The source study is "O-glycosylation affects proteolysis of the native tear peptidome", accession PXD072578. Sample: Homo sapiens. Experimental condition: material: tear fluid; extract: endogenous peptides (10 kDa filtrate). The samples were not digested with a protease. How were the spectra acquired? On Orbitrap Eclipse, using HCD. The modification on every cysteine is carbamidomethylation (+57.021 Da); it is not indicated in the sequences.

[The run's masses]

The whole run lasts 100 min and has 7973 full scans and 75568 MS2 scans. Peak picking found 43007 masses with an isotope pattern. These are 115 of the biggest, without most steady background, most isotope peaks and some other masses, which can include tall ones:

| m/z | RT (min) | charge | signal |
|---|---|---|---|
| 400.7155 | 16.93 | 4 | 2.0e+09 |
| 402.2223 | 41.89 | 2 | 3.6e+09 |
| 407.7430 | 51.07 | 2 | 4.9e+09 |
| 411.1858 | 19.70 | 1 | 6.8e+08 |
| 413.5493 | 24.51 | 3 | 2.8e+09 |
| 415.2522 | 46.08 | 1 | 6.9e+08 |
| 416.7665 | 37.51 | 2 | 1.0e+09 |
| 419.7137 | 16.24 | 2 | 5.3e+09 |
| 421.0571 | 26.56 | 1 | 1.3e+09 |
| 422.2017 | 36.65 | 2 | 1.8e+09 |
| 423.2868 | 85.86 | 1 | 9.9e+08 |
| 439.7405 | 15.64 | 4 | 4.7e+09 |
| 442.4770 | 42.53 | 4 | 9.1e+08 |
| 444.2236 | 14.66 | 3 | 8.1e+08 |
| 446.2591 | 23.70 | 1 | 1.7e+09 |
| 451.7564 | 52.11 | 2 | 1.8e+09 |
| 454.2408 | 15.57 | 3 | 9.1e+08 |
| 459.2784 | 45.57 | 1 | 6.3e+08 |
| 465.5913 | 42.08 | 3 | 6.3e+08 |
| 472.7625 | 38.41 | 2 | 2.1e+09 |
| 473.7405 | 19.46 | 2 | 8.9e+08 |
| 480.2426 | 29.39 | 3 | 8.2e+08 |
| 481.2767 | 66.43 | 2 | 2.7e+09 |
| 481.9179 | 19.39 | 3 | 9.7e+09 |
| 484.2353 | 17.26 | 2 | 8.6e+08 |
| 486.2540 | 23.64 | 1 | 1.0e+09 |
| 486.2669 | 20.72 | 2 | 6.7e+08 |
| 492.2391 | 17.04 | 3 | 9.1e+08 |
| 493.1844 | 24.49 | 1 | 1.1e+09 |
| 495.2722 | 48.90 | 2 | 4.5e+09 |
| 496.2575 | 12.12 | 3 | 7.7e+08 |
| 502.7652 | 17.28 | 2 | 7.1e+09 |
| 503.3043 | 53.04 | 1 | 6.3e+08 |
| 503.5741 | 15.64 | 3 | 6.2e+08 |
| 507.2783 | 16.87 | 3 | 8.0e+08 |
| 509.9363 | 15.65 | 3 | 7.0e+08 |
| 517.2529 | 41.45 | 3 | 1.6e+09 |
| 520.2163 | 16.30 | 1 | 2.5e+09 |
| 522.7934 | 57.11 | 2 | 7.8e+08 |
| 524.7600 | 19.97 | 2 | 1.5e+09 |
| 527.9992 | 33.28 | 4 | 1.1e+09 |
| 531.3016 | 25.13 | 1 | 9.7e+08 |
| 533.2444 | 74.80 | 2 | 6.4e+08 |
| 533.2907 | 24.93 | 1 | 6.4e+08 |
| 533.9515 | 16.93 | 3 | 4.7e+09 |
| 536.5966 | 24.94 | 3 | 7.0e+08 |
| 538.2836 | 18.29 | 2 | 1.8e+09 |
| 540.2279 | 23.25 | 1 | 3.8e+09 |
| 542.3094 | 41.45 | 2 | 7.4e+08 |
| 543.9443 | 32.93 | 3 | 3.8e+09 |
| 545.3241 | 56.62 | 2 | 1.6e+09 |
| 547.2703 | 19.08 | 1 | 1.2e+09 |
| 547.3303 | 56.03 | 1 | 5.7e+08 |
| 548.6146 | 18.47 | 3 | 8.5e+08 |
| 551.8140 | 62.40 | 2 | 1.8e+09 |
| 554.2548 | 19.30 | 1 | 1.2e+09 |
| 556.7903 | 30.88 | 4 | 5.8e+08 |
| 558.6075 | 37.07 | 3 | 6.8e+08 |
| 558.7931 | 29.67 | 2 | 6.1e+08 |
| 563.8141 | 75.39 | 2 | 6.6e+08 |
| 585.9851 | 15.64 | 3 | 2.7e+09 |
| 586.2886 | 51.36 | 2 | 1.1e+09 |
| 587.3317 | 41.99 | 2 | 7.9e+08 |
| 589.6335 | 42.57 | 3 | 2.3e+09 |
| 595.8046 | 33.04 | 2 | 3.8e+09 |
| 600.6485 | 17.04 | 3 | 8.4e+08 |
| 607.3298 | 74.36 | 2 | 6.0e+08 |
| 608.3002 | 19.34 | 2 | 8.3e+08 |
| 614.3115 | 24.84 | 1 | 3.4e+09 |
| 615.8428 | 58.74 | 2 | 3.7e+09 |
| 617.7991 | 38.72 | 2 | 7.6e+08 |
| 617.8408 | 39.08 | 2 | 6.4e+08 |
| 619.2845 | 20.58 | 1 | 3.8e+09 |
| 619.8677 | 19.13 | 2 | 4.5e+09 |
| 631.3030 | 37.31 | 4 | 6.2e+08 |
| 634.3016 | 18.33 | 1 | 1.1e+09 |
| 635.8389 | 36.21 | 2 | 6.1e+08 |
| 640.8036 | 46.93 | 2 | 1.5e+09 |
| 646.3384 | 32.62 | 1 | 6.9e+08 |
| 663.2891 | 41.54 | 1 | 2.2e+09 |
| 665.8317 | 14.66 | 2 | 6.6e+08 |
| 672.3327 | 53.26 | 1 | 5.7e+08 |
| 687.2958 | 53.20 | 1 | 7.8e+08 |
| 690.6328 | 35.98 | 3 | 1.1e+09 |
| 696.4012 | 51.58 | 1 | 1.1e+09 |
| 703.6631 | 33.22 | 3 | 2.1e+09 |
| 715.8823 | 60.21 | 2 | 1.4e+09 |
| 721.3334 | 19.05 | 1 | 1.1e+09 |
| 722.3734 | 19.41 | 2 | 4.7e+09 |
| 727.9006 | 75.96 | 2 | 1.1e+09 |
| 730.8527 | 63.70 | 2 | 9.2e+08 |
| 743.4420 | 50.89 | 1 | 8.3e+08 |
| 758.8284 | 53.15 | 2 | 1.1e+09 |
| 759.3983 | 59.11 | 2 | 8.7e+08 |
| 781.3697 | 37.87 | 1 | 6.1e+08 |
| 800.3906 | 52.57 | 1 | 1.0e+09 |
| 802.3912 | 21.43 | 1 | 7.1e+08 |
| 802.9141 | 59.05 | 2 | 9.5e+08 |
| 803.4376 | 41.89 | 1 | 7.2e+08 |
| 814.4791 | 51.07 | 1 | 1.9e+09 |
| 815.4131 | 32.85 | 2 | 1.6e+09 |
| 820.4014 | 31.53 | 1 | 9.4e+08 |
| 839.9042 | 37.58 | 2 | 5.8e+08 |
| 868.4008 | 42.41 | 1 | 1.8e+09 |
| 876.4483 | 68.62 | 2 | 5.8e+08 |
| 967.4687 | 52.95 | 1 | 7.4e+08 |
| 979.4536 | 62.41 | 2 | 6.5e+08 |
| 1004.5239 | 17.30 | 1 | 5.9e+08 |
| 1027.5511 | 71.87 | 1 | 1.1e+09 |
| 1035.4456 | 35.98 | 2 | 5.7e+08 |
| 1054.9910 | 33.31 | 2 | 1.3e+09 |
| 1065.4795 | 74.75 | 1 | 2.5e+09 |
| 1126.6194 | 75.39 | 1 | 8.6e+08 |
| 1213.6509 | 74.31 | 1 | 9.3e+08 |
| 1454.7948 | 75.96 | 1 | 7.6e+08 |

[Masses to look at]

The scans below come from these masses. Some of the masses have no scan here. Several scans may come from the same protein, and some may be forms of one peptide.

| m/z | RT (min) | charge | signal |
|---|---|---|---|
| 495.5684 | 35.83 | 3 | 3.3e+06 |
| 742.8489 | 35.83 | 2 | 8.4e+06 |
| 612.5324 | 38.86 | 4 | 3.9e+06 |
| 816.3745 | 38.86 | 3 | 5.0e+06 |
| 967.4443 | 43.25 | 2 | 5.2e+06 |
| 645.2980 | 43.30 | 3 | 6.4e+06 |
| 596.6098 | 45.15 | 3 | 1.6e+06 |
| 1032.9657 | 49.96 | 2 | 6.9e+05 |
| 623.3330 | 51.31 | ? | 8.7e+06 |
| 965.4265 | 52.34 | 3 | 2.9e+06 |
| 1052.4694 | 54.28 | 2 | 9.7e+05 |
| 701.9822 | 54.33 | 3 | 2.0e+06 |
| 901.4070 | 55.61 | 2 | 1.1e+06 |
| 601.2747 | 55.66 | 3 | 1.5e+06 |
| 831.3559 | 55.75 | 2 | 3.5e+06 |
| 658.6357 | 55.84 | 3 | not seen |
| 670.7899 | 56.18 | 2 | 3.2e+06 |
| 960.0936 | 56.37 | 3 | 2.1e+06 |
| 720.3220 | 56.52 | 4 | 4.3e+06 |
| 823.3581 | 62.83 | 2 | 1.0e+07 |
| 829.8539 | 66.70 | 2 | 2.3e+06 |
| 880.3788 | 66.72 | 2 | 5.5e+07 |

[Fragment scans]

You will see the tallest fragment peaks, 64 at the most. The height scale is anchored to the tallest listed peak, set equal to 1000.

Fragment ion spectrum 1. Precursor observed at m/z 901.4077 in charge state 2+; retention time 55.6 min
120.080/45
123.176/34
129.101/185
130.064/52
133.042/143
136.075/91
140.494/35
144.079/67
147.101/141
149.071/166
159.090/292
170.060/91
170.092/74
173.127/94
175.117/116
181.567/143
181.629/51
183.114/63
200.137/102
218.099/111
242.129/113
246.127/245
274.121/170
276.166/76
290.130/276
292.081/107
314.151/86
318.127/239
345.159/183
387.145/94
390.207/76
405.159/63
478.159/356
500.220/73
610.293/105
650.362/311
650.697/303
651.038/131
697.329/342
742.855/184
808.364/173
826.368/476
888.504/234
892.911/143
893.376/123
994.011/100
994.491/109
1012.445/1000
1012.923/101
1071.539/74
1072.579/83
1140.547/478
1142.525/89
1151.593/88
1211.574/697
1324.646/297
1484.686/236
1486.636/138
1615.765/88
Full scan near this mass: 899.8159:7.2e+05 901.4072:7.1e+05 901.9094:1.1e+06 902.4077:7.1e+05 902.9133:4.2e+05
Rank 1: WMCLAKWESGYNTR
Certainty: very high, 99%
From: Lysozyme C (LYZ, P61626)
Labelled peaks:
175.117 y(1) +R
276.166 y(2) +T
390.207 y(3) +N
610.293 y(5) +GY
697.329 y(6) +S
826.368 y(7) +E
1012.445 y(8) +W
1140.547 y(9) +K
1211.574 y(10) +A
1324.646 y(11) +L
1484.686 y(12) +C
742.855 y(12)(2+)
1615.765 y(13) +M
808.364 y(13)(2+)
318.127 b(2) +WM
478.159 b(3) +C
290.130 a(2)
892.911 precursor-NH3(2+)
200.137 internal-AK
246.127 internal-CL-CO
274.121 internal-CL
345.159 internal-CLA
405.159 internal-MCL
133.042 imm(C(cam))
136.075 imm(Y)
159.090 imm(W)

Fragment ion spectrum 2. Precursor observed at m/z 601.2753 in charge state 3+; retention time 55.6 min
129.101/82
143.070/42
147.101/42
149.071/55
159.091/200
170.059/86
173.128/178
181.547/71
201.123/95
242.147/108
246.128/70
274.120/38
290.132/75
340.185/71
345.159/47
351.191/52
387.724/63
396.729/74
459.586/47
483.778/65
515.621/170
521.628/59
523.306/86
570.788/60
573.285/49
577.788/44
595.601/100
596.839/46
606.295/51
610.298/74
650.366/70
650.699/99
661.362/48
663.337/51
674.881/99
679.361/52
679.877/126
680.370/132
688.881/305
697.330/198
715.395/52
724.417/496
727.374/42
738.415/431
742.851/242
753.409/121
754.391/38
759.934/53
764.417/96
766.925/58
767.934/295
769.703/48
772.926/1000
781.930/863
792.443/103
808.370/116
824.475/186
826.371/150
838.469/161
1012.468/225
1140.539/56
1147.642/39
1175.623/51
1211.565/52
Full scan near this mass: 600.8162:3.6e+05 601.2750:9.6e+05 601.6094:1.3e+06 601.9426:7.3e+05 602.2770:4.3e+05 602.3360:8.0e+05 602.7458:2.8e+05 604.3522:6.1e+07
Same neutral mass as scan 1, in a different charge state and at about the same time. Recurring here: scan 1's y(5), y(6), y(7), y(8), y(9), y(10), y(12)(2+) and y(13)(2+).
Rank 1: WMCLAKWESGYNTR
Certainty: very high, 99%
From: Lysozyme C (LYZ, P61626)
Labelled peaks:
610.298 y(5)
697.330 y(6) +S
826.371 y(7) +E
1012.468 y(8) +W
1140.539 y(9) +K
1211.565 y(10) +A
606.295 y(10)(2+)
742.851 y(12)(2+) +CL
808.370 y(13)(2+) +M
290.132 a(2)
595.601 precursor-NH3(3+)
159.091 imm(W)

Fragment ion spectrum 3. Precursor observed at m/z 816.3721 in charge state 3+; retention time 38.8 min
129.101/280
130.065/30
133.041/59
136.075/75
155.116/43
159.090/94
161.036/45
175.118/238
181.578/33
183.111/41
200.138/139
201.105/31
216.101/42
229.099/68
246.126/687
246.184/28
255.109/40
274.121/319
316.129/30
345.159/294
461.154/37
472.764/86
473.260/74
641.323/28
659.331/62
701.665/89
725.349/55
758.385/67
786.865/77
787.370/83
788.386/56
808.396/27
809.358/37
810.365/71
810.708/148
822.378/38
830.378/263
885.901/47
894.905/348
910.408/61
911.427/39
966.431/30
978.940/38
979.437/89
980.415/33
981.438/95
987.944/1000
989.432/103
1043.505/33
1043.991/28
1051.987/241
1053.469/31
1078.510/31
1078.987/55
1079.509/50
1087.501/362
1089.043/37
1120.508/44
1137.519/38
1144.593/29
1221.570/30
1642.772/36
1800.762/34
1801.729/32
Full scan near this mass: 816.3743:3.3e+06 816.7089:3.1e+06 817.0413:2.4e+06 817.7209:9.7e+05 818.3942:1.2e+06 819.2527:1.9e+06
Rank 1: CLAKWESGYNTRATNYNAGDR
Certainty: very high, 99%
From: Lysozyme C (LYZ, P61626)
Labelled peaks:
175.118 y(1) +R
809.358 y(7)
910.408 y(8) +T
981.438 y(9) +A
1137.519 y(10) +R
786.865 y(14)(2+)
830.378 y(15)(2+) +S
894.905 y(16)(2+) +E
987.944 y(17)(2+) +W
1051.987 y(18)(2+) +K
701.665 y(18)(3+)
1087.501 y(19)(2+) +A
274.121 b(2) +CL
345.159 b(3) +A
473.260 b(4) +K
659.331 b(5) +W
788.386 b(6) +E
1079.509 b(19)(2+)
1120.508 y(10)-NH3
1221.570 y(11)-NH3
885.901 y(16)-H2O(2+)
978.940 y(17)-H2O(2+)
979.437 y(17)-NH3(2+)
1078.510 y(19)-H2O(2+)
1078.987 y(19)-NH3(2+)
641.323 b(5)-H2O
133.041 a(1)
246.126 a(2)
810.365 precursor-H2O(3+)
810.708 precursor-NH3(3+)
200.138 internal-AK
316.129 internal-WE
136.075 imm(Y)
159.090 imm(W)
787.370 y(14)(2+) iso1

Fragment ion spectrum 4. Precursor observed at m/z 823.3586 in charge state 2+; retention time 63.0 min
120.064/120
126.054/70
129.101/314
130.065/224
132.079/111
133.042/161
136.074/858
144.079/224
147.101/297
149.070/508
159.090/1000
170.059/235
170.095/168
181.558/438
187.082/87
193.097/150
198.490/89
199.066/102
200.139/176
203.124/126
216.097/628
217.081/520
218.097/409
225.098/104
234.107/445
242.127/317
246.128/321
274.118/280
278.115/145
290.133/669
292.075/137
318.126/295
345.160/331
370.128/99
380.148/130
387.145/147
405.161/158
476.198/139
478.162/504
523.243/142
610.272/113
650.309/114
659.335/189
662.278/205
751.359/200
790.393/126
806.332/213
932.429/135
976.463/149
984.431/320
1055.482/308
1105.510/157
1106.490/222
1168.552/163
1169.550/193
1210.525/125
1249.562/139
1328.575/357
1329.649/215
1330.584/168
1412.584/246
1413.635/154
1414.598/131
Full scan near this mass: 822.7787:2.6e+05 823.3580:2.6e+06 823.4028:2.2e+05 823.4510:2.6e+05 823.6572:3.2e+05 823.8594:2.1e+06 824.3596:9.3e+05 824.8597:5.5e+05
Against scan 1, this peptide measures about 156.10 Da lighter. The peaks in common include scan 1's b(2) and b(3). Moved by the same mass: that scan's y(2) to 120.064 (y(1) here), y(3) to 234.107 (y(2) here), y(9) to 984.431 (y(8) here), y(10) to 1055.482 (y(9) here), y(11) to 1168.552 (y(10) here).
Rank 1: WMCLAKWESGYNT
Certainty: very high, 99%
From: Lysozyme C (LYZ, P61626)
Labelled peaks:
120.064 y(1) +T
234.107 y(2) +N
984.431 y(8)
1055.482 y(9) +A
1168.552 y(10) +L
1328.575 y(11) +C
318.126 b(2) +WM
478.162 b(3) +C
662.278 b(5) +LA
976.463 b(7) +KW
1105.510 b(8) +E
1249.562 b(10) +SG
216.097 y(2)-H2O
217.081 y(2)-NH3
380.148 y(3)-NH3
290.133 a(2)
200.139 internal-AK
278.115 internal-YN
292.075 internal-MC
345.160 internal-CLA
405.161 internal-MCL
476.198 internal-MCLA
133.042 imm(C(cam))
136.074 imm(Y)
159.090 imm(W)
1169.550 y(10) iso1

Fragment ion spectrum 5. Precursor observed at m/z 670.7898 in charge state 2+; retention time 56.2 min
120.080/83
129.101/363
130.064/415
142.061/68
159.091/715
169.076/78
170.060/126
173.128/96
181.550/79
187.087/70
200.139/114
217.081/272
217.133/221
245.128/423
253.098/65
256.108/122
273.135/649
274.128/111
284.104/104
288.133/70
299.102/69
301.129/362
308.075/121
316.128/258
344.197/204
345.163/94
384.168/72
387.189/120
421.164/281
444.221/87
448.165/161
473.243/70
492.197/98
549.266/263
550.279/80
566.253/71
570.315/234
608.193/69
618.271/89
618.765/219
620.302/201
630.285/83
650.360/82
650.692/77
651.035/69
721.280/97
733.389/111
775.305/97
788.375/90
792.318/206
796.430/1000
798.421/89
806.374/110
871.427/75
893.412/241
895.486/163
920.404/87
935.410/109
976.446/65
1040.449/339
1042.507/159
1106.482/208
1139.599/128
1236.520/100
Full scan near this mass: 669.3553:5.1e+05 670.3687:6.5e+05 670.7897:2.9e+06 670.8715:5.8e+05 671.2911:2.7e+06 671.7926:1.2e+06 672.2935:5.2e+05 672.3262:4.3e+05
Rank 1: NWM(ox)CLAKWES
Certainty: very high, 99%
From: Lysozyme C (LYZ, P61626)
Labelled peaks:
421.164 y(3) +WES
549.266 y(4) +K
620.302 y(5) +A
733.389 y(6) +L
893.412 y(7) +C
1040.449 y(8) +M(ox)
301.129 b(2) +NW
448.165 b(3) +M(ox)
608.193 b(4) +C
721.280 b(5) +L
792.318 b(6) +A
920.404 b(7) +K
1106.482 b(8) +W
618.271 b(9)(2+) +E
217.081 y(2)-H2O
284.104 b(2)-NH3
384.168 b(3)-CH4SO
273.135 a(2)
200.139 internal-AK
288.133 internal-WE-CO
308.075 internal-M(ox)C
316.128 internal-WE
444.221 internal-KWE
159.091 imm(W)

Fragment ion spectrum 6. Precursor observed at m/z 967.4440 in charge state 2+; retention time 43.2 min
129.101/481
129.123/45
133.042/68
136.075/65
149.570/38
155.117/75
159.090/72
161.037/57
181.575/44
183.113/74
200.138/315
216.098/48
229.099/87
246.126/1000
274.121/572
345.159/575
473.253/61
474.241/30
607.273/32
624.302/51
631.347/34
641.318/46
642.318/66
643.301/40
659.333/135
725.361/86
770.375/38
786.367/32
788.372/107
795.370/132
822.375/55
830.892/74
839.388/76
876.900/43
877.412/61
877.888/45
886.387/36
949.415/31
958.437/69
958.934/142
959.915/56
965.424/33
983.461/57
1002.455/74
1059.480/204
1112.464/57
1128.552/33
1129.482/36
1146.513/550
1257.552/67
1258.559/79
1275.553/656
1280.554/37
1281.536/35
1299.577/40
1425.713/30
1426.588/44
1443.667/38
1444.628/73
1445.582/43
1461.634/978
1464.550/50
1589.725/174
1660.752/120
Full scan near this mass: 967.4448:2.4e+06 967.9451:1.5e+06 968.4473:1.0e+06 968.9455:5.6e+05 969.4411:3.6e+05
Against scan 3, this peptide measures about 513.22 Da lighter. Shared peaks include scan 3's b(2), b(3), b(4), b(5) and b(6). Moved by the same mass, divided by the ion's charge: that scan's y(10) to 624.302 (y(5) here), y(18)(2+) to 795.370 (y(13)(2+) here), y(19)(2+) to 830.892 (y(14)(2+) here).
Rank 1: CLAKWESGYNTRATNY
Certainty: very high, 99%
From: Lysozyme C (LYZ, P61626)
Labelled peaks:
624.302 y(5)
725.361 y(6) +T
839.388 y(7) +N
1002.455 y(8) +Y
1059.480 y(9) +G
1146.513 y(10) +S
1275.553 y(11) +E
1461.634 y(12) +W
1589.725 y(13) +K
795.370 y(13)(2+)
1660.752 y(14) +A
830.892 y(14)(2+)
274.121 b(2) +CL
345.159 b(3) +A
473.253 b(4) +K
659.333 b(5) +W
788.372 b(6) +E
876.900 b(15)(2+)
607.273 y(5)-NH3
822.375 y(7)-NH3
1129.482 y(10)-NH3
1257.552 y(11)-H2O
1444.628 y(12)-NH3
786.367 y(13)-H2O(2+)
641.318 b(5)-H2O
770.375 b(6)-H2O
133.042 a(1)
246.126 a(2)
958.437 precursor-H2O(2+)
958.934 precursor-NH3(2+)
200.138 internal-AK
216.098 internal-NT
136.075 imm(Y)
159.090 imm(W)
1258.559 y(11)-H2O iso1

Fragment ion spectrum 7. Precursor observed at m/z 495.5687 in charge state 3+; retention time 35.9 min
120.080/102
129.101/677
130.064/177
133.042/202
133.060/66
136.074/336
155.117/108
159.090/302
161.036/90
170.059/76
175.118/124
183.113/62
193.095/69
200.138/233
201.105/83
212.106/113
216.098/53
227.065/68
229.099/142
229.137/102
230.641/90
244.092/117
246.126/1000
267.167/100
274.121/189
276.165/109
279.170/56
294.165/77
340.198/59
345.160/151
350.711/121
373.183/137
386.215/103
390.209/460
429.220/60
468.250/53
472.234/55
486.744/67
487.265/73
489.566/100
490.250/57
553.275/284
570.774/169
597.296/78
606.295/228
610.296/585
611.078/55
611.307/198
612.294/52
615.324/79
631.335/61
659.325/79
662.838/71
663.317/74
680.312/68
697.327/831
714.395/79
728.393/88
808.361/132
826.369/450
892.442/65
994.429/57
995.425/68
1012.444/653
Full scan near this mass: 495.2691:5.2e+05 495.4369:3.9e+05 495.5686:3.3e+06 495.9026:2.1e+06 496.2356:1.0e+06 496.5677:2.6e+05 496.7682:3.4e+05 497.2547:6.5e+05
Against scan 1, this peptide measures about 317.12 Da lighter. The peaks in common include scan 1's y(1), y(2), y(3), y(5), y(6), y(7) and y(8).
Rank 1: CLAKWESGYNTR
Certainty: very high, 99%
From: Lysozyme C (LYZ, P61626)
Labelled peaks:
175.118 y(1) +R
276.165 y(2) +T
390.209 y(3) +N
553.275 y(4) +Y
610.296 y(5) +G
697.327 y(6) +S
826.369 y(7) +E
1012.444 y(8) +W
570.774 y(9)(2+) +K
606.295 y(10)(2+) +A
662.838 y(11)(2+) +L
274.121 b(2) +CL
345.160 b(3) +A
659.325 b(5) +KW
373.183 y(3)-NH3
680.312 y(6)-NH3
808.361 y(7)-H2O
994.429 y(8)-H2O
995.425 y(8)-NH3
597.296 y(10)-H2O(2+)
133.042 a(1)
246.126 a(2)
631.335 a(5)
489.566 precursor-H2O(3+)
200.138 internal-AK
216.098 internal-NT
386.215 internal-AKW
136.074 imm(Y)
159.090 imm(W)

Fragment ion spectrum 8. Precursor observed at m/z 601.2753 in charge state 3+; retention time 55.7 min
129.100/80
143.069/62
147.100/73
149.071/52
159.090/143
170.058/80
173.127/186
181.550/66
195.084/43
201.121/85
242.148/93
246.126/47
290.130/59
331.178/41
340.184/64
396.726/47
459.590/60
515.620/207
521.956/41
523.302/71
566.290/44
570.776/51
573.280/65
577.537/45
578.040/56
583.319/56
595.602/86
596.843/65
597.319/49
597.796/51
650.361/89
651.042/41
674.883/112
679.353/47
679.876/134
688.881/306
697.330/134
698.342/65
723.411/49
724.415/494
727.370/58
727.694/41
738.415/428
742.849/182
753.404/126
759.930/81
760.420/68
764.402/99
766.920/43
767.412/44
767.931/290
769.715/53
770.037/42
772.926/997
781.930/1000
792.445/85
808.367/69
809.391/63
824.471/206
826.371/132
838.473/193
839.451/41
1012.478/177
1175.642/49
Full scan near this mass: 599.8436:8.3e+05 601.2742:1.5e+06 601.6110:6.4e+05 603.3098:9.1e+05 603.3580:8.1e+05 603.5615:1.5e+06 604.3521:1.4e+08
Same precursor as scan 2 and at about the same time. Recurring here: that scan's y(6), y(7), y(12)(2+) and y(13)(2+).
Rank 1: WMCLAKWESGYNTR
Certainty: high, 90%
From: Lysozyme C (LYZ, P61626)
Labelled peaks:
697.330 y(6)
826.371 y(7) +E
570.776 y(9)(2+) +KW
742.849 y(12)(2+) +CLA
808.367 y(13)(2+) +M
290.130 a(2)
595.602 precursor-NH3(3+)
159.090 imm(W)

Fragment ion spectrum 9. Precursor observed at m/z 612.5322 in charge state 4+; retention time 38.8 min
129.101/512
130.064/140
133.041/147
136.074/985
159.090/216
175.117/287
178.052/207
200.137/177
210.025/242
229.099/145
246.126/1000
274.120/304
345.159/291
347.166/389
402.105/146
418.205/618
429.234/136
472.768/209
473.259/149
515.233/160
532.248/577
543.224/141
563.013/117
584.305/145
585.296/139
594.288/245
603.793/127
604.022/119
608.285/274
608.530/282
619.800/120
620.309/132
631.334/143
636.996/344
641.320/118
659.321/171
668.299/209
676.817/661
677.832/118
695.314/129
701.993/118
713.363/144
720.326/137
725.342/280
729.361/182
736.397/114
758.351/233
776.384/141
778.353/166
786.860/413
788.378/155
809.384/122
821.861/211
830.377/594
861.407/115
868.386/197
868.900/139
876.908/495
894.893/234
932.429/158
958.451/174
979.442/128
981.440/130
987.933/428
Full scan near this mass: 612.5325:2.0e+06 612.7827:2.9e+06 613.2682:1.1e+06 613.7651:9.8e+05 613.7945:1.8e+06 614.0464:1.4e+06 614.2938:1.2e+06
The same neutral mass as scan 3, in a different charge state and at about the same time. Shared peaks include scan 3's b(5), b(6), y(1), y(9), y(14)(2+), y(15)(2+), y(16)(2+) and y(17)(2+).
Rank 1: CLAKWESGYNTRATNYNAGDR
Certainty: very high, 99%
From: Lysozyme C (LYZ, P61626)
Labelled peaks:
175.117 y(1) +R
347.166 y(3) +GD
418.205 y(4) +A
532.248 y(5) +N
695.314 y(6) +Y
981.440 y(9) +ATN
619.800 y(11)(2+) +TR
676.817 y(12)(2+) +N
758.351 y(13)(2+) +Y
786.860 y(14)(2+) +G
830.377 y(15)(2+) +S
894.893 y(16)(2+) +E
987.933 y(17)(2+) +W
725.342 y(19)(3+) +AK
274.120 b(2) +CL
345.159 b(3) +A
473.259 b(4) +K
659.321 b(5) +W
788.378 b(6) +E
932.429 b(8) +SG
876.908 b(15)(2+)
958.451 b(16)(2+) +Y
668.299 y(12)-NH3(2+)
778.353 y(14)-NH3(2+)
821.861 y(15)-NH3(2+)
979.442 y(17)-NH3(2+)
641.320 b(5)-H2O
868.386 b(15)-NH3(2+)
133.041 a(1)
246.126 a(2)
631.334 a(5)
608.285 precursor-NH3(4+)
136.074 imm(Y)
159.090 imm(W)
608.530 precursor-NH3(4+) iso1

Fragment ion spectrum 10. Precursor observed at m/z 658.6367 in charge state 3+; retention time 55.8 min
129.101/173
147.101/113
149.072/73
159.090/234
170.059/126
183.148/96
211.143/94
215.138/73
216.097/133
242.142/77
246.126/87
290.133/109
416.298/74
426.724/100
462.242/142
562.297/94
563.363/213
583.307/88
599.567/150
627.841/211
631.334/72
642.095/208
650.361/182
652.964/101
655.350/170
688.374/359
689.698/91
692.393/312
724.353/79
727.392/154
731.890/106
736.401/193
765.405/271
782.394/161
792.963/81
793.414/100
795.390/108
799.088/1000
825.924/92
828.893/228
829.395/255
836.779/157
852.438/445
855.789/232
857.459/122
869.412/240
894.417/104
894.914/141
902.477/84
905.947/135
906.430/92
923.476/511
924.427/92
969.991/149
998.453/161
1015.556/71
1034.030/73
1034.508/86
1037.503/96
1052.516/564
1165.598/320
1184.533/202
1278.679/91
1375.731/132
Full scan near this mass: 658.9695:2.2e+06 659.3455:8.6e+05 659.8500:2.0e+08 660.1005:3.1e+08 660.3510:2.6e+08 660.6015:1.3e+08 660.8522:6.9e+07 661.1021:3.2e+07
Relative to scan 2, the neutral mass is about 172.08 Da heavier. Shifted by that mass, divided by the ion's charge: scan 2's y(6) to 869.412 (y(8) here), y(7) to 998.453 (y(9) here), y(8) to 1184.533 (y(10) here), y(12)(2+) to 828.893 (y(14)(2+) here), y(13)(2+) to 894.417 (y(15)(2+) here).
Rank 1: WMCLAKWESGYNTRAT
Certainty: high, 90%
From: Lysozyme C (LYZ, P61626)
Labelled peaks:
562.297 y(5)
869.412 y(8) +SGY
998.453 y(9) +E
1184.533 y(10) +W
828.893 y(14)(2+)
894.417 y(15)(2+) +M
290.133 a(2)
652.964 precursor-NH3(3+)
159.090 imm(W)
829.395 y(14)(2+) iso1
894.914 y(15)(2+) iso1

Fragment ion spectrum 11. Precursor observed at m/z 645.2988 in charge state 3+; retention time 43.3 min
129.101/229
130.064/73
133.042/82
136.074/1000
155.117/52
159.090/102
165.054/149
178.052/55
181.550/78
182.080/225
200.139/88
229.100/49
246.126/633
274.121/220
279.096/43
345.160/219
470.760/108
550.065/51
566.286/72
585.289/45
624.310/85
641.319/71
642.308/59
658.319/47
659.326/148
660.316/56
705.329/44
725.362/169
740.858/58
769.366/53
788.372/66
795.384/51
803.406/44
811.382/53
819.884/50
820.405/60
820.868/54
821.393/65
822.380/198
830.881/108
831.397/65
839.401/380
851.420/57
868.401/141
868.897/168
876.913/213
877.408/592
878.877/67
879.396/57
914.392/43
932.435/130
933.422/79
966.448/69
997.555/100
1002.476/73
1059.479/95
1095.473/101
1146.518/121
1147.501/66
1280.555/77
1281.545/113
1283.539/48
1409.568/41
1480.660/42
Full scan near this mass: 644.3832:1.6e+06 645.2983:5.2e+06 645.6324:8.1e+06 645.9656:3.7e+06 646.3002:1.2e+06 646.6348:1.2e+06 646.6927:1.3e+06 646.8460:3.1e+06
The same neutral mass as scan 6, in a different charge state and at about the same time. The peaks in common include that scan's y(5), y(6), y(7), y(8), y(9), y(10), y(13)(2+) and y(14)(2+).
Rank 1: CLAKWESGYNTRATNY
Certainty: very high, 99%
From: Lysozyme C (LYZ, P61626)
Labelled peaks:
182.080 y(1) +Y
624.310 y(5)
725.362 y(6) +T
839.401 y(7) +N
1002.476 y(8) +Y
1059.479 y(9) +G
1146.518 y(10) +S
795.384 y(13)(2+) +KWE
830.881 y(14)(2+) +A
274.121 b(2) +CL
345.160 b(3) +A
659.326 b(5) +KW
788.372 b(6) +E
932.435 b(8) +SG
1095.473 b(9) +Y
769.366 b(13)(2+)
819.884 b(14)(2+) +T
876.913 b(15)(2+) +N
279.096 y(2)-NH3
821.393 y(7)-H2O
822.380 y(7)-NH3
641.319 b(5)-H2O
642.308 b(5)-NH3
811.382 b(14)-NH3(2+)
868.401 b(15)-NH3(2+)
133.042 a(1)
246.126 a(2)
200.139 internal-AK
136.074 imm(Y)
159.090 imm(W)
868.897 b(15)-NH3(2+) iso1

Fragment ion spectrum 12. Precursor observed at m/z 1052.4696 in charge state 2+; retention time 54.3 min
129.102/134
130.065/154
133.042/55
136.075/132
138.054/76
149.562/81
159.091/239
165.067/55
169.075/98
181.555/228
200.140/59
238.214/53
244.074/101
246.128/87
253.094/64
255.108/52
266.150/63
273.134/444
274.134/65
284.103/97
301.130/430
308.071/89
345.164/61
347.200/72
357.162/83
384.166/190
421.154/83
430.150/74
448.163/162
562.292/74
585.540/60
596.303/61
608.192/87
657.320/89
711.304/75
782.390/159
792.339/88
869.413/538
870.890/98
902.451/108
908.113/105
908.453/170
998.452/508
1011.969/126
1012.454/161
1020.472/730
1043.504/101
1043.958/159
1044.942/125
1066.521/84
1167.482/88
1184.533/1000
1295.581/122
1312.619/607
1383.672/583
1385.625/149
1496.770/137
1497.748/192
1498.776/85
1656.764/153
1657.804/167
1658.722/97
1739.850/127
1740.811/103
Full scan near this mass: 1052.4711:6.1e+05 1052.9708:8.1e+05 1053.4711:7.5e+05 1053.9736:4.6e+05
Against scan 5, the neutral mass is about 763.36 Da heavier. The peaks in common include that scan's b(2), b(3) and b(4). Moved by the same mass: scan 5's y(3) to 1184.533 (y(10) here), y(4) to 1312.619 (y(11) here), y(5) to 1383.672 (y(12) here), y(6) to 1496.770 (y(13) here), y(7) to 1656.764 (y(14) here).
Rank 1: NWM(ox)CLAKWESGYNTRAT
Certainty: very high, 99%
From: Lysozyme C (LYZ, P61626)
Labelled peaks:
347.200 y(3) +RAT
562.292 y(5) +NT
782.390 y(7) +GY
869.413 y(8) +S
998.452 y(9) +E
1184.533 y(10) +W
1312.619 y(11) +K
1383.672 y(12) +A
1496.770 y(13) +L
1656.764 y(14) +C
301.130 b(2) +NW
448.163 b(3) +M(ox)
608.192 b(4) +C
1295.581 y(11)-NH3
284.103 b(2)-NH3
384.166 b(3)-CH4SO
430.150 b(3)-H2O
273.134 a(2)
1020.472 precursor-CH4SO(2+)
1043.958 precursor-NH3(2+)
200.140 internal-AK
308.071 internal-M(ox)C
421.154 internal-M(ox)CL
133.042 imm(C(cam))
136.075 imm(Y)
159.091 imm(W)

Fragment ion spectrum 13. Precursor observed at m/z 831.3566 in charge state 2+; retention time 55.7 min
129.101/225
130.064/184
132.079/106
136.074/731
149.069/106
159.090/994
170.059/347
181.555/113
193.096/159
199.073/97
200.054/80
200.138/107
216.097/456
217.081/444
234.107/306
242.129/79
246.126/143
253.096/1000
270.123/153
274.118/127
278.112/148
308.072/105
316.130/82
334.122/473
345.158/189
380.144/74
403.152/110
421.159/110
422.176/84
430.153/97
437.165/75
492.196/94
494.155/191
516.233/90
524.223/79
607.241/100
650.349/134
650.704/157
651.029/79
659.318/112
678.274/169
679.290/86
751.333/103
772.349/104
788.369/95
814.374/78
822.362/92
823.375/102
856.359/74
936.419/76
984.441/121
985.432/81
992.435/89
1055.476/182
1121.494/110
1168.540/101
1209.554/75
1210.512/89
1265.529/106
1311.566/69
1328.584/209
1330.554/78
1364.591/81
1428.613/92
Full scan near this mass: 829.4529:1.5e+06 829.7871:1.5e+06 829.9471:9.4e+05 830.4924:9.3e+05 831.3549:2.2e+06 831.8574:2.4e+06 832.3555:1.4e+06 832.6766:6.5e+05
Relative to scan 4, the neutral mass is about 16.00 Da heavier. Shared peaks include scan 4's y(2), y(8), y(9), y(10) and y(11). Moved by the same mass: that scan's b(2) to 334.122, b(3) to 494.155, b(5) to 678.274, b(8) to 1121.494.
Rank 1: WM(ox)CLAKWESGYNT
Certainty: very high, 99%
From: Lysozyme C (LYZ, P61626)
Labelled peaks:
234.107 y(2) +NT
856.359 y(7)
984.441 y(8) +K
1055.476 y(9) +A
1168.540 y(10) +L
1328.584 y(11) +C
334.122 b(2) +WM(ox)
494.155 b(3) +C
607.241 b(4) +L
678.274 b(5) +A
992.435 b(7) +KW
1121.494 b(8) +E
1265.529 b(10) +SG
1428.613 b(11) +Y
216.097 y(2)-H2O
217.081 y(2)-NH3
380.144 y(3)-NH3
437.165 y(4)-NH3
1311.566 y(11)-NH3
270.123 b(2)-CH4SO
430.153 b(3)-CH4SO
788.369 b(6)-H2O
822.362 precursor-H2O(2+)
200.138 internal-AK
278.112 internal-YN
308.072 internal-M(ox)C
316.130 internal-WE
345.158 internal-CLA
421.159 internal-M(ox)CL
492.196 internal-M(ox)CLA
136.074 imm(Y)
159.090 imm(W)

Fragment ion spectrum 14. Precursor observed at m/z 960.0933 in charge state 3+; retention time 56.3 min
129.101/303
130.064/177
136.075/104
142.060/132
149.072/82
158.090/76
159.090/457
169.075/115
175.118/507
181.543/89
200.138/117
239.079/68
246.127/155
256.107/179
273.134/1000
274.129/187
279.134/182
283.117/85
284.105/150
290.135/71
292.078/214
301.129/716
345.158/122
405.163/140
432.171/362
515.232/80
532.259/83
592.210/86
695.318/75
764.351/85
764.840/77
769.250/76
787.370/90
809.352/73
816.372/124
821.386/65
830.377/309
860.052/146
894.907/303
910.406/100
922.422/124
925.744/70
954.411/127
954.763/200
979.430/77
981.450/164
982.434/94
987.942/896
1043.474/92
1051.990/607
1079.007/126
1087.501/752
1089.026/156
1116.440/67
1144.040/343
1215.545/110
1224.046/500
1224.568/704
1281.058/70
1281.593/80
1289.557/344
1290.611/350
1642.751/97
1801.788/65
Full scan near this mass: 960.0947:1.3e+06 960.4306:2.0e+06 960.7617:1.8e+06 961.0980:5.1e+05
Relative to scan 9, the neutral mass is about 431.16 Da heavier. Recurring here: scan 9's y(1), y(6), y(9), y(15)(2+), y(16)(2+) and y(17)(2+).
Rank 1: NWMCLAKWESGYNTRATNYNAGDR
Certainty: very high, 99%
From: Lysozyme C (LYZ, P61626)
Labelled peaks:
175.118 y(1) +R
695.318 y(6)
809.352 y(7) +N
910.406 y(8) +T
981.450 y(9) +A
830.377 y(15)(2+)
894.907 y(16)(2+) +E
987.942 y(17)(2+) +W
1051.990 y(18)(2+) +K
1087.501 y(19)(2+) +A
1144.040 y(20)(2+) +L
1224.046 y(21)(2+) +C
816.372 y(21)(3+)
1289.557 y(22)(2+) +M
860.052 y(22)(3+)
301.129 b(2) +NW
432.171 b(3) +M
592.210 b(4) +C
158.090 y(1)-NH3
1642.751 y(15)-NH3
821.386 y(15)-H2O(2+)
979.430 y(17)-NH3(2+)
1043.474 y(18)-NH3(2+)
1079.007 y(19)-NH3(2+)
1215.545 y(21)-NH3(2+)
1281.058 y(22)-NH3(2+)
283.117 b(2)-H2O
284.105 b(2)-NH3
273.134 a(2)
954.411 precursor-NH3(3+)
200.138 internal-AK
292.078 internal-MC
345.158 internal-CLA
405.163 internal-MCL
136.075 imm(Y)
159.090 imm(W)

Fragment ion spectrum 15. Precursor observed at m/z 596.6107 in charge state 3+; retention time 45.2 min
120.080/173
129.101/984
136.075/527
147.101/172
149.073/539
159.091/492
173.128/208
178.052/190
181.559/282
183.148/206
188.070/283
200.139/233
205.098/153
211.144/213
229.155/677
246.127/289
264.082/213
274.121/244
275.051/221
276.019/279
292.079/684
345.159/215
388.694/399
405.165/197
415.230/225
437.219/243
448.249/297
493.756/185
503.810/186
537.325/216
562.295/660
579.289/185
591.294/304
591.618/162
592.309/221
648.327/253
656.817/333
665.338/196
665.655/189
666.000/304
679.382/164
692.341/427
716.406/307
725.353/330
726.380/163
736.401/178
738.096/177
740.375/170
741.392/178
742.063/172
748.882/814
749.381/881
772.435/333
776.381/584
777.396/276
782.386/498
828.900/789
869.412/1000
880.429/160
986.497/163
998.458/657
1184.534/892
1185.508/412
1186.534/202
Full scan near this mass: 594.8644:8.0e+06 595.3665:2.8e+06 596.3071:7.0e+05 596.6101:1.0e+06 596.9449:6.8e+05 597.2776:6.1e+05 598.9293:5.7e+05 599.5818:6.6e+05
Compared with scan 10, the neutral mass is about 186.08 Da lighter. The peaks in common include that scan's y(5), y(8), y(9), y(10) and y(14)(2+).
Rank 1: MCLAKWESGYNTRAT
Certainty: very high, 99%
From: Lysozyme C (LYZ, P61626)
Labelled peaks:
448.249 y(4)
562.295 y(5) +N
725.353 y(6) +Y
782.386 y(7) +G
869.412 y(8) +S
998.458 y(9) +E
1184.534 y(10) +W
656.817 y(11)(2+) +K
692.341 y(12)(2+) +A
748.882 y(13)(2+) +L
828.900 y(14)(2+) +C
292.079 b(2) +MC
405.165 b(3) +L
740.375 y(13)-NH3(2+)
264.082 a(2)
200.139 internal-AK
246.127 internal-CL-CO
274.121 internal-CL
345.159 internal-CLA
136.075 imm(Y)
159.091 imm(W)
749.381 y(13)(2+) iso1

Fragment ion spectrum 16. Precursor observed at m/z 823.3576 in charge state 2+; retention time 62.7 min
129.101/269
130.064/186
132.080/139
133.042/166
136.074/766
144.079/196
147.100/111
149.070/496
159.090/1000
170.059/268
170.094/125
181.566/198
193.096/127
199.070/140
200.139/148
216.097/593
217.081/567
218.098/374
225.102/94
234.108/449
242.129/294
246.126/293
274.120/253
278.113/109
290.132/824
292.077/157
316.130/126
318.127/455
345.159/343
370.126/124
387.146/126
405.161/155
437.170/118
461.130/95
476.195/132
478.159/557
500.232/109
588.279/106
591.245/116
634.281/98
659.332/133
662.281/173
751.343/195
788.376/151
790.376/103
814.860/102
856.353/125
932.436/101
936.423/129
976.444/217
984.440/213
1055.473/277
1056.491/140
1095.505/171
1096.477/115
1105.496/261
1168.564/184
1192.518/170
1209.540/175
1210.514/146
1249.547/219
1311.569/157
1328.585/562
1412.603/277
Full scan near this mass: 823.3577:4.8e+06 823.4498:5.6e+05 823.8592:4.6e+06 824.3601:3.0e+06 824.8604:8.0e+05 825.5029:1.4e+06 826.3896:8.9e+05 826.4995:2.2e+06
Same precursor as scan 4 and at about the same time. The peaks in common include that scan's b(7), b(8), b(10), y(2), y(8), y(9), y(10) and y(11).
Rank 1: WMCLAKWESGYNT
Certainty: very high, 99%
From: Lysozyme C (LYZ, P61626)
Labelled peaks:
234.108 y(2) +NT
856.353 y(7)
984.440 y(8) +K
1055.473 y(9) +A
1168.564 y(10) +L
1328.585 y(11) +C
318.127 b(2) +WM
478.159 b(3) +C
591.245 b(4) +L
662.281 b(5) +A
790.376 b(6) +K
976.444 b(7) +W
1105.496 b(8) +E
1192.518 b(9) +S
1249.547 b(10) +G
1412.603 b(11) +Y
216.097 y(2)-H2O
217.081 y(2)-NH3
437.170 y(4)-NH3
1311.569 y(11)-NH3
290.132 a(2)
634.281 a(5)
814.860 precursor-NH3(2+)
200.139 internal-AK
246.126 internal-CL-CO
274.120 internal-CL
278.113 internal-YN
292.077 internal-MC
316.130 internal-WE
345.159 internal-CLA
405.161 internal-MCL
133.042 imm(C(cam))
136.074 imm(Y)
159.090 imm(W)

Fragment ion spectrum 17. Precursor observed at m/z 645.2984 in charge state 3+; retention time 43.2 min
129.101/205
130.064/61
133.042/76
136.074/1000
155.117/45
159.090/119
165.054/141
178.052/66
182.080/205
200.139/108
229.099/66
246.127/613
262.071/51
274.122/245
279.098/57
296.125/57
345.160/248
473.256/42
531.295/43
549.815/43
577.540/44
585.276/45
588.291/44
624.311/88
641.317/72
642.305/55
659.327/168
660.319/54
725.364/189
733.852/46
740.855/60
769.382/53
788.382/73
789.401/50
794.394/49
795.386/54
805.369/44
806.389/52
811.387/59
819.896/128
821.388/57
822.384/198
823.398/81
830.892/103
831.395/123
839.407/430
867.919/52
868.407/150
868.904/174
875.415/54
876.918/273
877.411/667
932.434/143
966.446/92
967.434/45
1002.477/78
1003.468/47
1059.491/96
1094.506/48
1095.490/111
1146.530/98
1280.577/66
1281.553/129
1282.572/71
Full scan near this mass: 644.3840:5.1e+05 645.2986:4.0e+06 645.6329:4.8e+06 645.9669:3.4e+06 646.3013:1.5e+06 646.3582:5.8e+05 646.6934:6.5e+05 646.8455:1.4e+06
The same neutral mass as scan 6, in a different charge state and at about the same time. Recurring here: that scan's y(5), y(6), y(7), y(8), y(9), y(10), y(13)(2+) and y(14)(2+).
Rank 1: CLAKWESGYNTRATNY
Certainty: very high, 99%
From: Lysozyme C (LYZ, P61626)
Labelled peaks:
182.080 y(1) +Y
296.125 y(2) +N
624.311 y(5) +RAT
725.364 y(6) +T
839.407 y(7) +N
1002.477 y(8) +Y
1059.491 y(9) +G
1146.530 y(10) +S
795.386 y(13)(2+) +KWE
830.892 y(14)(2+) +A
274.122 b(2) +CL
345.160 b(3) +A
473.256 b(4) +K
659.327 b(5) +W
788.382 b(6) +E
875.415 b(7) +S
932.434 b(8) +G
1095.490 b(9) +Y
733.852 b(12)(2+) +NTR
769.382 b(13)(2+) +A
819.896 b(14)(2+) +T
876.918 b(15)(2+) +N
279.098 y(2)-NH3
821.388 y(7)-H2O
822.384 y(7)-NH3
641.317 b(5)-H2O
642.305 b(5)-NH3
811.387 b(14)-NH3(2+)
867.919 b(15)-H2O(2+)
868.407 b(15)-NH3(2+)
133.042 a(1)
246.127 a(2)
200.139 internal-AK
136.074 imm(Y)
159.090 imm(W)
831.395 y(14)(2+) iso1
868.904 b(15)-NH3(2+) iso1

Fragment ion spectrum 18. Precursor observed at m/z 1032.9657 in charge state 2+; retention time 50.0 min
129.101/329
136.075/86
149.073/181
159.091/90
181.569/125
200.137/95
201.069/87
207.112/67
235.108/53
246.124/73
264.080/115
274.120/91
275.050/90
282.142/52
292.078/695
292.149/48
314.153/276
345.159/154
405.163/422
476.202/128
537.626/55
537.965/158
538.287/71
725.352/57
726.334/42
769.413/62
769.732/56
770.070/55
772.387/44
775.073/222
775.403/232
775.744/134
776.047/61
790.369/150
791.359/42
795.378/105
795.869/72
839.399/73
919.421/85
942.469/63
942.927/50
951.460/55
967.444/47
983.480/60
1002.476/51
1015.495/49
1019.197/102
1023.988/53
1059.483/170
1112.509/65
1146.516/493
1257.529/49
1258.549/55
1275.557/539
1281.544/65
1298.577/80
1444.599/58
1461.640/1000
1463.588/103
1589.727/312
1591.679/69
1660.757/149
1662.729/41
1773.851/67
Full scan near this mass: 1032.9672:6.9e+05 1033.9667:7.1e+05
Compared with scan 11, the neutral mass is about 131.04 Da heavier. Recurring here: that scan's y(6), y(7), y(8), y(9), y(10) and y(13)(2+). Moved by the same mass: scan 11's b(2) to 405.163 (b(3) here), b(3) to 476.202 (b(4) here), b(5) to 790.369 (b(6) here), b(6) to 919.421 (b(7) here).
Rank 1: MCLAKWESGYNTRATNY
Certainty: very high, 99%
From: Lysozyme C (LYZ, P61626)
Labelled peaks:
725.352 y(6)
839.399 y(7) +N
1002.476 y(8) +Y
1059.483 y(9) +G
1146.516 y(10) +S
1275.557 y(11) +E
1461.640 y(12) +W
1589.727 y(13) +K
795.378 y(13)(2+)
1660.757 y(14) +A
1773.851 y(15) +L
967.444 y(16)(2+) +C
292.078 b(2) +MC
405.163 b(3) +L
476.202 b(4) +A
790.369 b(6) +KW
919.421 b(7) +E
1257.529 y(11)-H2O
1258.549 y(11)-NH3
1444.599 y(12)-NH3
264.080 a(2)
200.137 internal-AK
246.124 internal-CL-CO
274.120 internal-CL
345.159 internal-CLA
136.075 imm(Y)
159.091 imm(W)

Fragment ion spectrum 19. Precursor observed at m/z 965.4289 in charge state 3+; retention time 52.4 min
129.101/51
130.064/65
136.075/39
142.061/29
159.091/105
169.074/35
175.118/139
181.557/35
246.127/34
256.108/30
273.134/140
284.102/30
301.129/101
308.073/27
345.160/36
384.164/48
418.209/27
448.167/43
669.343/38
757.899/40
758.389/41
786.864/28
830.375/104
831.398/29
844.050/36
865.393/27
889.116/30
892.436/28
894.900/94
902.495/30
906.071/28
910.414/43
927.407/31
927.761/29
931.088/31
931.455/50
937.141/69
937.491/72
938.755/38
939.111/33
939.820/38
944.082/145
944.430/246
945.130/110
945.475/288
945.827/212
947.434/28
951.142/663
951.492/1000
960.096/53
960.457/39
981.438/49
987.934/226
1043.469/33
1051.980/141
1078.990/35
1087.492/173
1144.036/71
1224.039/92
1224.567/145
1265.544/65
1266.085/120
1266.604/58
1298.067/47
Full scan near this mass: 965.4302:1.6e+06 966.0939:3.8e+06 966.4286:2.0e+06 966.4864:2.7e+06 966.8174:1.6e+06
Against scan 14, this peptide measures about 16.01 Da heavier. Shared peaks include that scan's y(9), y(15)(2+), y(16)(2+), y(17)(2+), y(18)(2+), y(19)(2+), y(20)(2+) and y(21)(2+). Moved by the same mass, divided by the ion's charge: that scan's b(3) to 448.167, y(22)(3+) to 865.393.
Rank 1: NWM(ox)CLAKWESGYNTRATNYNAGDR
Certainty: very high, 99%
From: Lysozyme C (LYZ, P61626)
Labelled peaks:
175.118 y(1) +R
418.209 y(4) +AGD
910.414 y(8)
981.438 y(9) +A
786.864 y(14)(2+)
830.375 y(15)(2+) +S
894.900 y(16)(2+) +E
987.934 y(17)(2+) +W
1051.980 y(18)(2+) +K
1087.492 y(19)(2+) +A
1144.036 y(20)(2+) +L
1224.039 y(21)(2+) +C
865.393 y(22)(3+) +M(ox)
301.129 b(2) +NW
448.167 b(3) +M(ox)
1043.469 b(17)(2+)
1078.990 y(19)-NH3(2+)
284.102 b(2)-NH3
384.164 b(3)-CH4SO
1265.544 b(21)-H2O(2+)
273.134 a(2)
345.160 internal-CLA
136.075 imm(Y)
159.091 imm(W)

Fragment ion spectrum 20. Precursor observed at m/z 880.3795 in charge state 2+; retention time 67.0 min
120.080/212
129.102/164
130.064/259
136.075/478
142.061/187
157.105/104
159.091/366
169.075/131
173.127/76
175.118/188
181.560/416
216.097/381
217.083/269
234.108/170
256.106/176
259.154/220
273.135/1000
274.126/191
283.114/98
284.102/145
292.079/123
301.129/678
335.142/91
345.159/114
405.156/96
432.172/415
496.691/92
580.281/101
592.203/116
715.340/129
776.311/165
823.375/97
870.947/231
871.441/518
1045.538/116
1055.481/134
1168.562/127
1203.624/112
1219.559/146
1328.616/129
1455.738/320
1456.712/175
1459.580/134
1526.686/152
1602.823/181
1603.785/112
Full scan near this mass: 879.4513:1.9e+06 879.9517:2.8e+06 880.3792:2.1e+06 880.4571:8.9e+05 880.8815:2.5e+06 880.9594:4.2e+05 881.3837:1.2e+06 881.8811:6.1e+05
Compared with scan 4, the neutral mass is about 114.04 Da heavier. Recurring here: scan 4's y(2), y(9) and y(10). Moved by the same mass: scan 4's b(2) to 432.172 (b(3) here), b(3) to 592.203 (b(4) here), b(5) to 776.311 (b(6) here), b(8) to 1219.559 (b(9) here).
Rank 1: NWMCLAKWESGYNT
Certainty: very high, 99%
From: Lysozyme C (LYZ, P61626)
Labelled peaks:
234.108 y(2) +NT
1055.481 y(9)
1168.562 y(10) +L
1328.616 y(11) +C
823.375 y(13)(2+) +WM
301.129 b(2) +NW
432.172 b(3) +M
592.203 b(4) +C
776.311 b(6) +LA
1219.559 b(9) +KWE
1526.686 b(12) +SGY
216.097 y(2)-H2O
217.083 y(2)-NH3
283.114 b(2)-H2O
284.102 b(2)-NH3
273.135 a(2)
292.079 internal-MC
345.159 internal-CLA
136.075 imm(Y)
159.091 imm(W)

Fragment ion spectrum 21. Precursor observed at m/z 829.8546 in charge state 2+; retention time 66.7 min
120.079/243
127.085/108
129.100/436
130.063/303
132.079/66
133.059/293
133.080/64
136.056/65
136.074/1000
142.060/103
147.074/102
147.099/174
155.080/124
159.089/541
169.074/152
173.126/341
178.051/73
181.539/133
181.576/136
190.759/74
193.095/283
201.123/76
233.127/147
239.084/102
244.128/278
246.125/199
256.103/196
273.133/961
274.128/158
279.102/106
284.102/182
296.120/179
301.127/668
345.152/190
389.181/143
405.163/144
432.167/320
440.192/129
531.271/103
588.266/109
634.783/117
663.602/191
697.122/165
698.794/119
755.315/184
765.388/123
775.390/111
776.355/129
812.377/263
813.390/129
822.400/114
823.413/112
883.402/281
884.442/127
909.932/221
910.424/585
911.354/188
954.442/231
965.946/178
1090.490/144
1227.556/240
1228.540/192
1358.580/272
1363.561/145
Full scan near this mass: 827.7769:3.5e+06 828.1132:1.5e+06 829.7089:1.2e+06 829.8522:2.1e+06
Relative to scan 20, this peptide measures about 101.05 Da lighter. Recurring here: that scan's b(2) and b(3). Shifted by that mass: that scan's y(2) to 133.059 (y(1) here), y(9) to 954.442 (y(8) here), y(11) to 1227.556 (y(10) here).
Rank 1: NWMCLAKWESGYN
Certainty: very high, 99%
From: Lysozyme C (LYZ, P61626)
Labelled peaks:
133.059 y(1) +N
296.120 y(2) +Y
883.402 y(7)
954.442 y(8) +A
1227.556 y(10) +CL
1358.580 y(11) +M
301.127 b(2) +NW
432.167 b(3) +M
1090.490 b(8)
1363.561 b(11) +ESG
279.102 y(2)-NH3
284.102 b(2)-NH3
755.315 b(12)-NH3(2+)
273.133 a(2)
405.163 internal-MCL
136.074 imm(Y)
159.089 imm(W)

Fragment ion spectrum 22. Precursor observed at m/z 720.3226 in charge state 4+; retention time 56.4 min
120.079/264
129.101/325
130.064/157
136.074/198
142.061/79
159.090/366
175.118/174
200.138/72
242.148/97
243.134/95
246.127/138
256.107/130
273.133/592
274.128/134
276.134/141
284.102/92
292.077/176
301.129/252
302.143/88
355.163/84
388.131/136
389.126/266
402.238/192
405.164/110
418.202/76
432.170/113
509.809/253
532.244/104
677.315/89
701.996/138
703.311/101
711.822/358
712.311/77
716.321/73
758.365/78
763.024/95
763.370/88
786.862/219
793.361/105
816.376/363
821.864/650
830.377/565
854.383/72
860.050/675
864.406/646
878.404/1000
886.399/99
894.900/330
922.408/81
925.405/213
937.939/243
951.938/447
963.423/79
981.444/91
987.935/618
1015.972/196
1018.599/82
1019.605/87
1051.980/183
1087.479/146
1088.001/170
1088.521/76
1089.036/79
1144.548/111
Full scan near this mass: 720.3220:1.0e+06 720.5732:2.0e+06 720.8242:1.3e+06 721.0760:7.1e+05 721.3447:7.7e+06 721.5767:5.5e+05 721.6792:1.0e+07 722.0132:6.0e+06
Same neutral mass as scan 14, at another charge and at about the same time. The peaks in common include scan 14's y(1), y(9), y(15)(2+), y(16)(2+), y(17)(2+), y(18)(2+), y(21)(3+) and y(22)(3+).
Rank 1: NWMCLAKWESGYNTRATNYNAGDR
Certainty: very high, 99%
From: Lysozyme C (LYZ, P61626)
Labelled peaks:
175.118 y(1) +R
418.202 y(4) +AGD
532.244 y(5) +N
981.444 y(9)
758.365 y(13)(2+)
786.862 y(14)(2+) +G
830.377 y(15)(2+) +S
894.900 y(16)(2+) +E
987.935 y(17)(2+) +W
1051.980 y(18)(2+) +K
763.024 y(20)(3+) +LA
816.376 y(21)(3+) +C
860.050 y(22)(3+) +M
301.129 b(2) +NW
432.170 b(3) +M
963.423 y(9)-H2O
821.864 y(15)-NH3(2+)
284.102 b(2)-NH3
886.399 b(7)-H2O
273.133 a(2)
200.138 internal-AK
292.077 internal-MC
405.164 internal-MCL
136.074 imm(Y)
159.090 imm(W)

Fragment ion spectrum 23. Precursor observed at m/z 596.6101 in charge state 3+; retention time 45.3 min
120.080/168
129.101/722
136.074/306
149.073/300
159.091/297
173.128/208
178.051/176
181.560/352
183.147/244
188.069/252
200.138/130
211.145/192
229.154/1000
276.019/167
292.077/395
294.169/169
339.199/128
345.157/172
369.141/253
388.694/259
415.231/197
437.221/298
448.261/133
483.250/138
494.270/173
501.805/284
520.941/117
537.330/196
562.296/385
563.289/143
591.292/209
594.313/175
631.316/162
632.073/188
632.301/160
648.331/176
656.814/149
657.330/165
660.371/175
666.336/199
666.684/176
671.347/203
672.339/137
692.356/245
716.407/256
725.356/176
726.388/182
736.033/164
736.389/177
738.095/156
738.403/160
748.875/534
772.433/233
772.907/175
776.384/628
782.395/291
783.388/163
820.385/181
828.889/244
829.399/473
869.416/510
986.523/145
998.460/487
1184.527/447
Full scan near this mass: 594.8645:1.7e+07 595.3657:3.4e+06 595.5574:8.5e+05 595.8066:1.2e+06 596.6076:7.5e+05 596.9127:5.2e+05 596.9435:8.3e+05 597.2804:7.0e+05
Same precursor as scan 15 and at about the same time. Shared peaks include scan 15's y(5), y(6), y(8), y(9), y(10), y(11)(2+), y(13)(2+) and y(14)(2+).
Rank 1: MCLAKWESGYNTRAT
Certainty: very high, 99%
From: Lysozyme C (LYZ, P61626)
Labelled peaks:
562.296 y(5)
725.356 y(6) +Y
869.416 y(8) +SG
998.460 y(9) +E
1184.527 y(10) +W
656.814 y(11)(2+) +K
748.875 y(13)(2+) +LA
828.889 y(14)(2+) +C
292.077 b(2) +MC
820.385 y(14)-NH3(2+)
345.157 internal-CLA
136.074 imm(Y)
159.091 imm(W)

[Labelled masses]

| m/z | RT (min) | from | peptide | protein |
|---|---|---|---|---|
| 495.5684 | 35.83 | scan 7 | CLAKWESGYNTR | LYZ |
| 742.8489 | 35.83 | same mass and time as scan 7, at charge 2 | CLAKWESGYNTR | LYZ |
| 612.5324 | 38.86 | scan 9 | CLAKWESGYNTRATNYNAGDR | LYZ |
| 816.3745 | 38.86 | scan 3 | CLAKWESGYNTRATNYNAGDR | LYZ |
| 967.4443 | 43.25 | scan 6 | CLAKWESGYNTRATNY | LYZ |
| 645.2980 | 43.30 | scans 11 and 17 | CLAKWESGYNTRATNY | LYZ |
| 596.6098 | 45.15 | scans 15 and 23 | MCLAKWESGYNTRAT | LYZ |
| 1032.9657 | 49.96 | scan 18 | MCLAKWESGYNTRATNY | LYZ |
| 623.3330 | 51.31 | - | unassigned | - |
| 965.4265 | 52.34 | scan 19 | NWM(ox)CLAKWESGYNTRATNYNAGDR | LYZ |
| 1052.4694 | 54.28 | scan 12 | NWM(ox)CLAKWESGYNTRAT | LYZ |
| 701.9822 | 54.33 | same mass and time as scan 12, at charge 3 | NWM(ox)CLAKWESGYNTRAT | LYZ |
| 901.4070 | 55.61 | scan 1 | WMCLAKWESGYNTR | LYZ |
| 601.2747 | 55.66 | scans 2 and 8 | WMCLAKWESGYNTR | LYZ |
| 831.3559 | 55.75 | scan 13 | WM(ox)CLAKWESGYNT | LYZ |
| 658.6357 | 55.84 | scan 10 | WMCLAKWESGYNTRAT | LYZ |
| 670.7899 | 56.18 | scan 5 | NWM(ox)CLAKWES | LYZ |
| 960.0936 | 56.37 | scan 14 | NWMCLAKWESGYNTRATNYNAGDR | LYZ |
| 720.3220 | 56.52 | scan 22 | NWMCLAKWESGYNTRATNYNAGDR | LYZ |
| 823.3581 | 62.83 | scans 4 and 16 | WMCLAKWESGYNT | LYZ |
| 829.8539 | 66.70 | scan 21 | NWMCLAKWESGYN | LYZ |
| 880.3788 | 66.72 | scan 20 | NWMCLAKWESGYNT | LYZ |

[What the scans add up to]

- Scans 1, 2, 3, 4, 5, 6, 7, 8, 9, 10, 11, 12, 13, 14, 15, 16, 17, 18, 19, 20, 21, 22 and 23: 13 peptides of Lysozyme C (LYZ, P61626). These scans cover residues 45-68 of its 148 residues.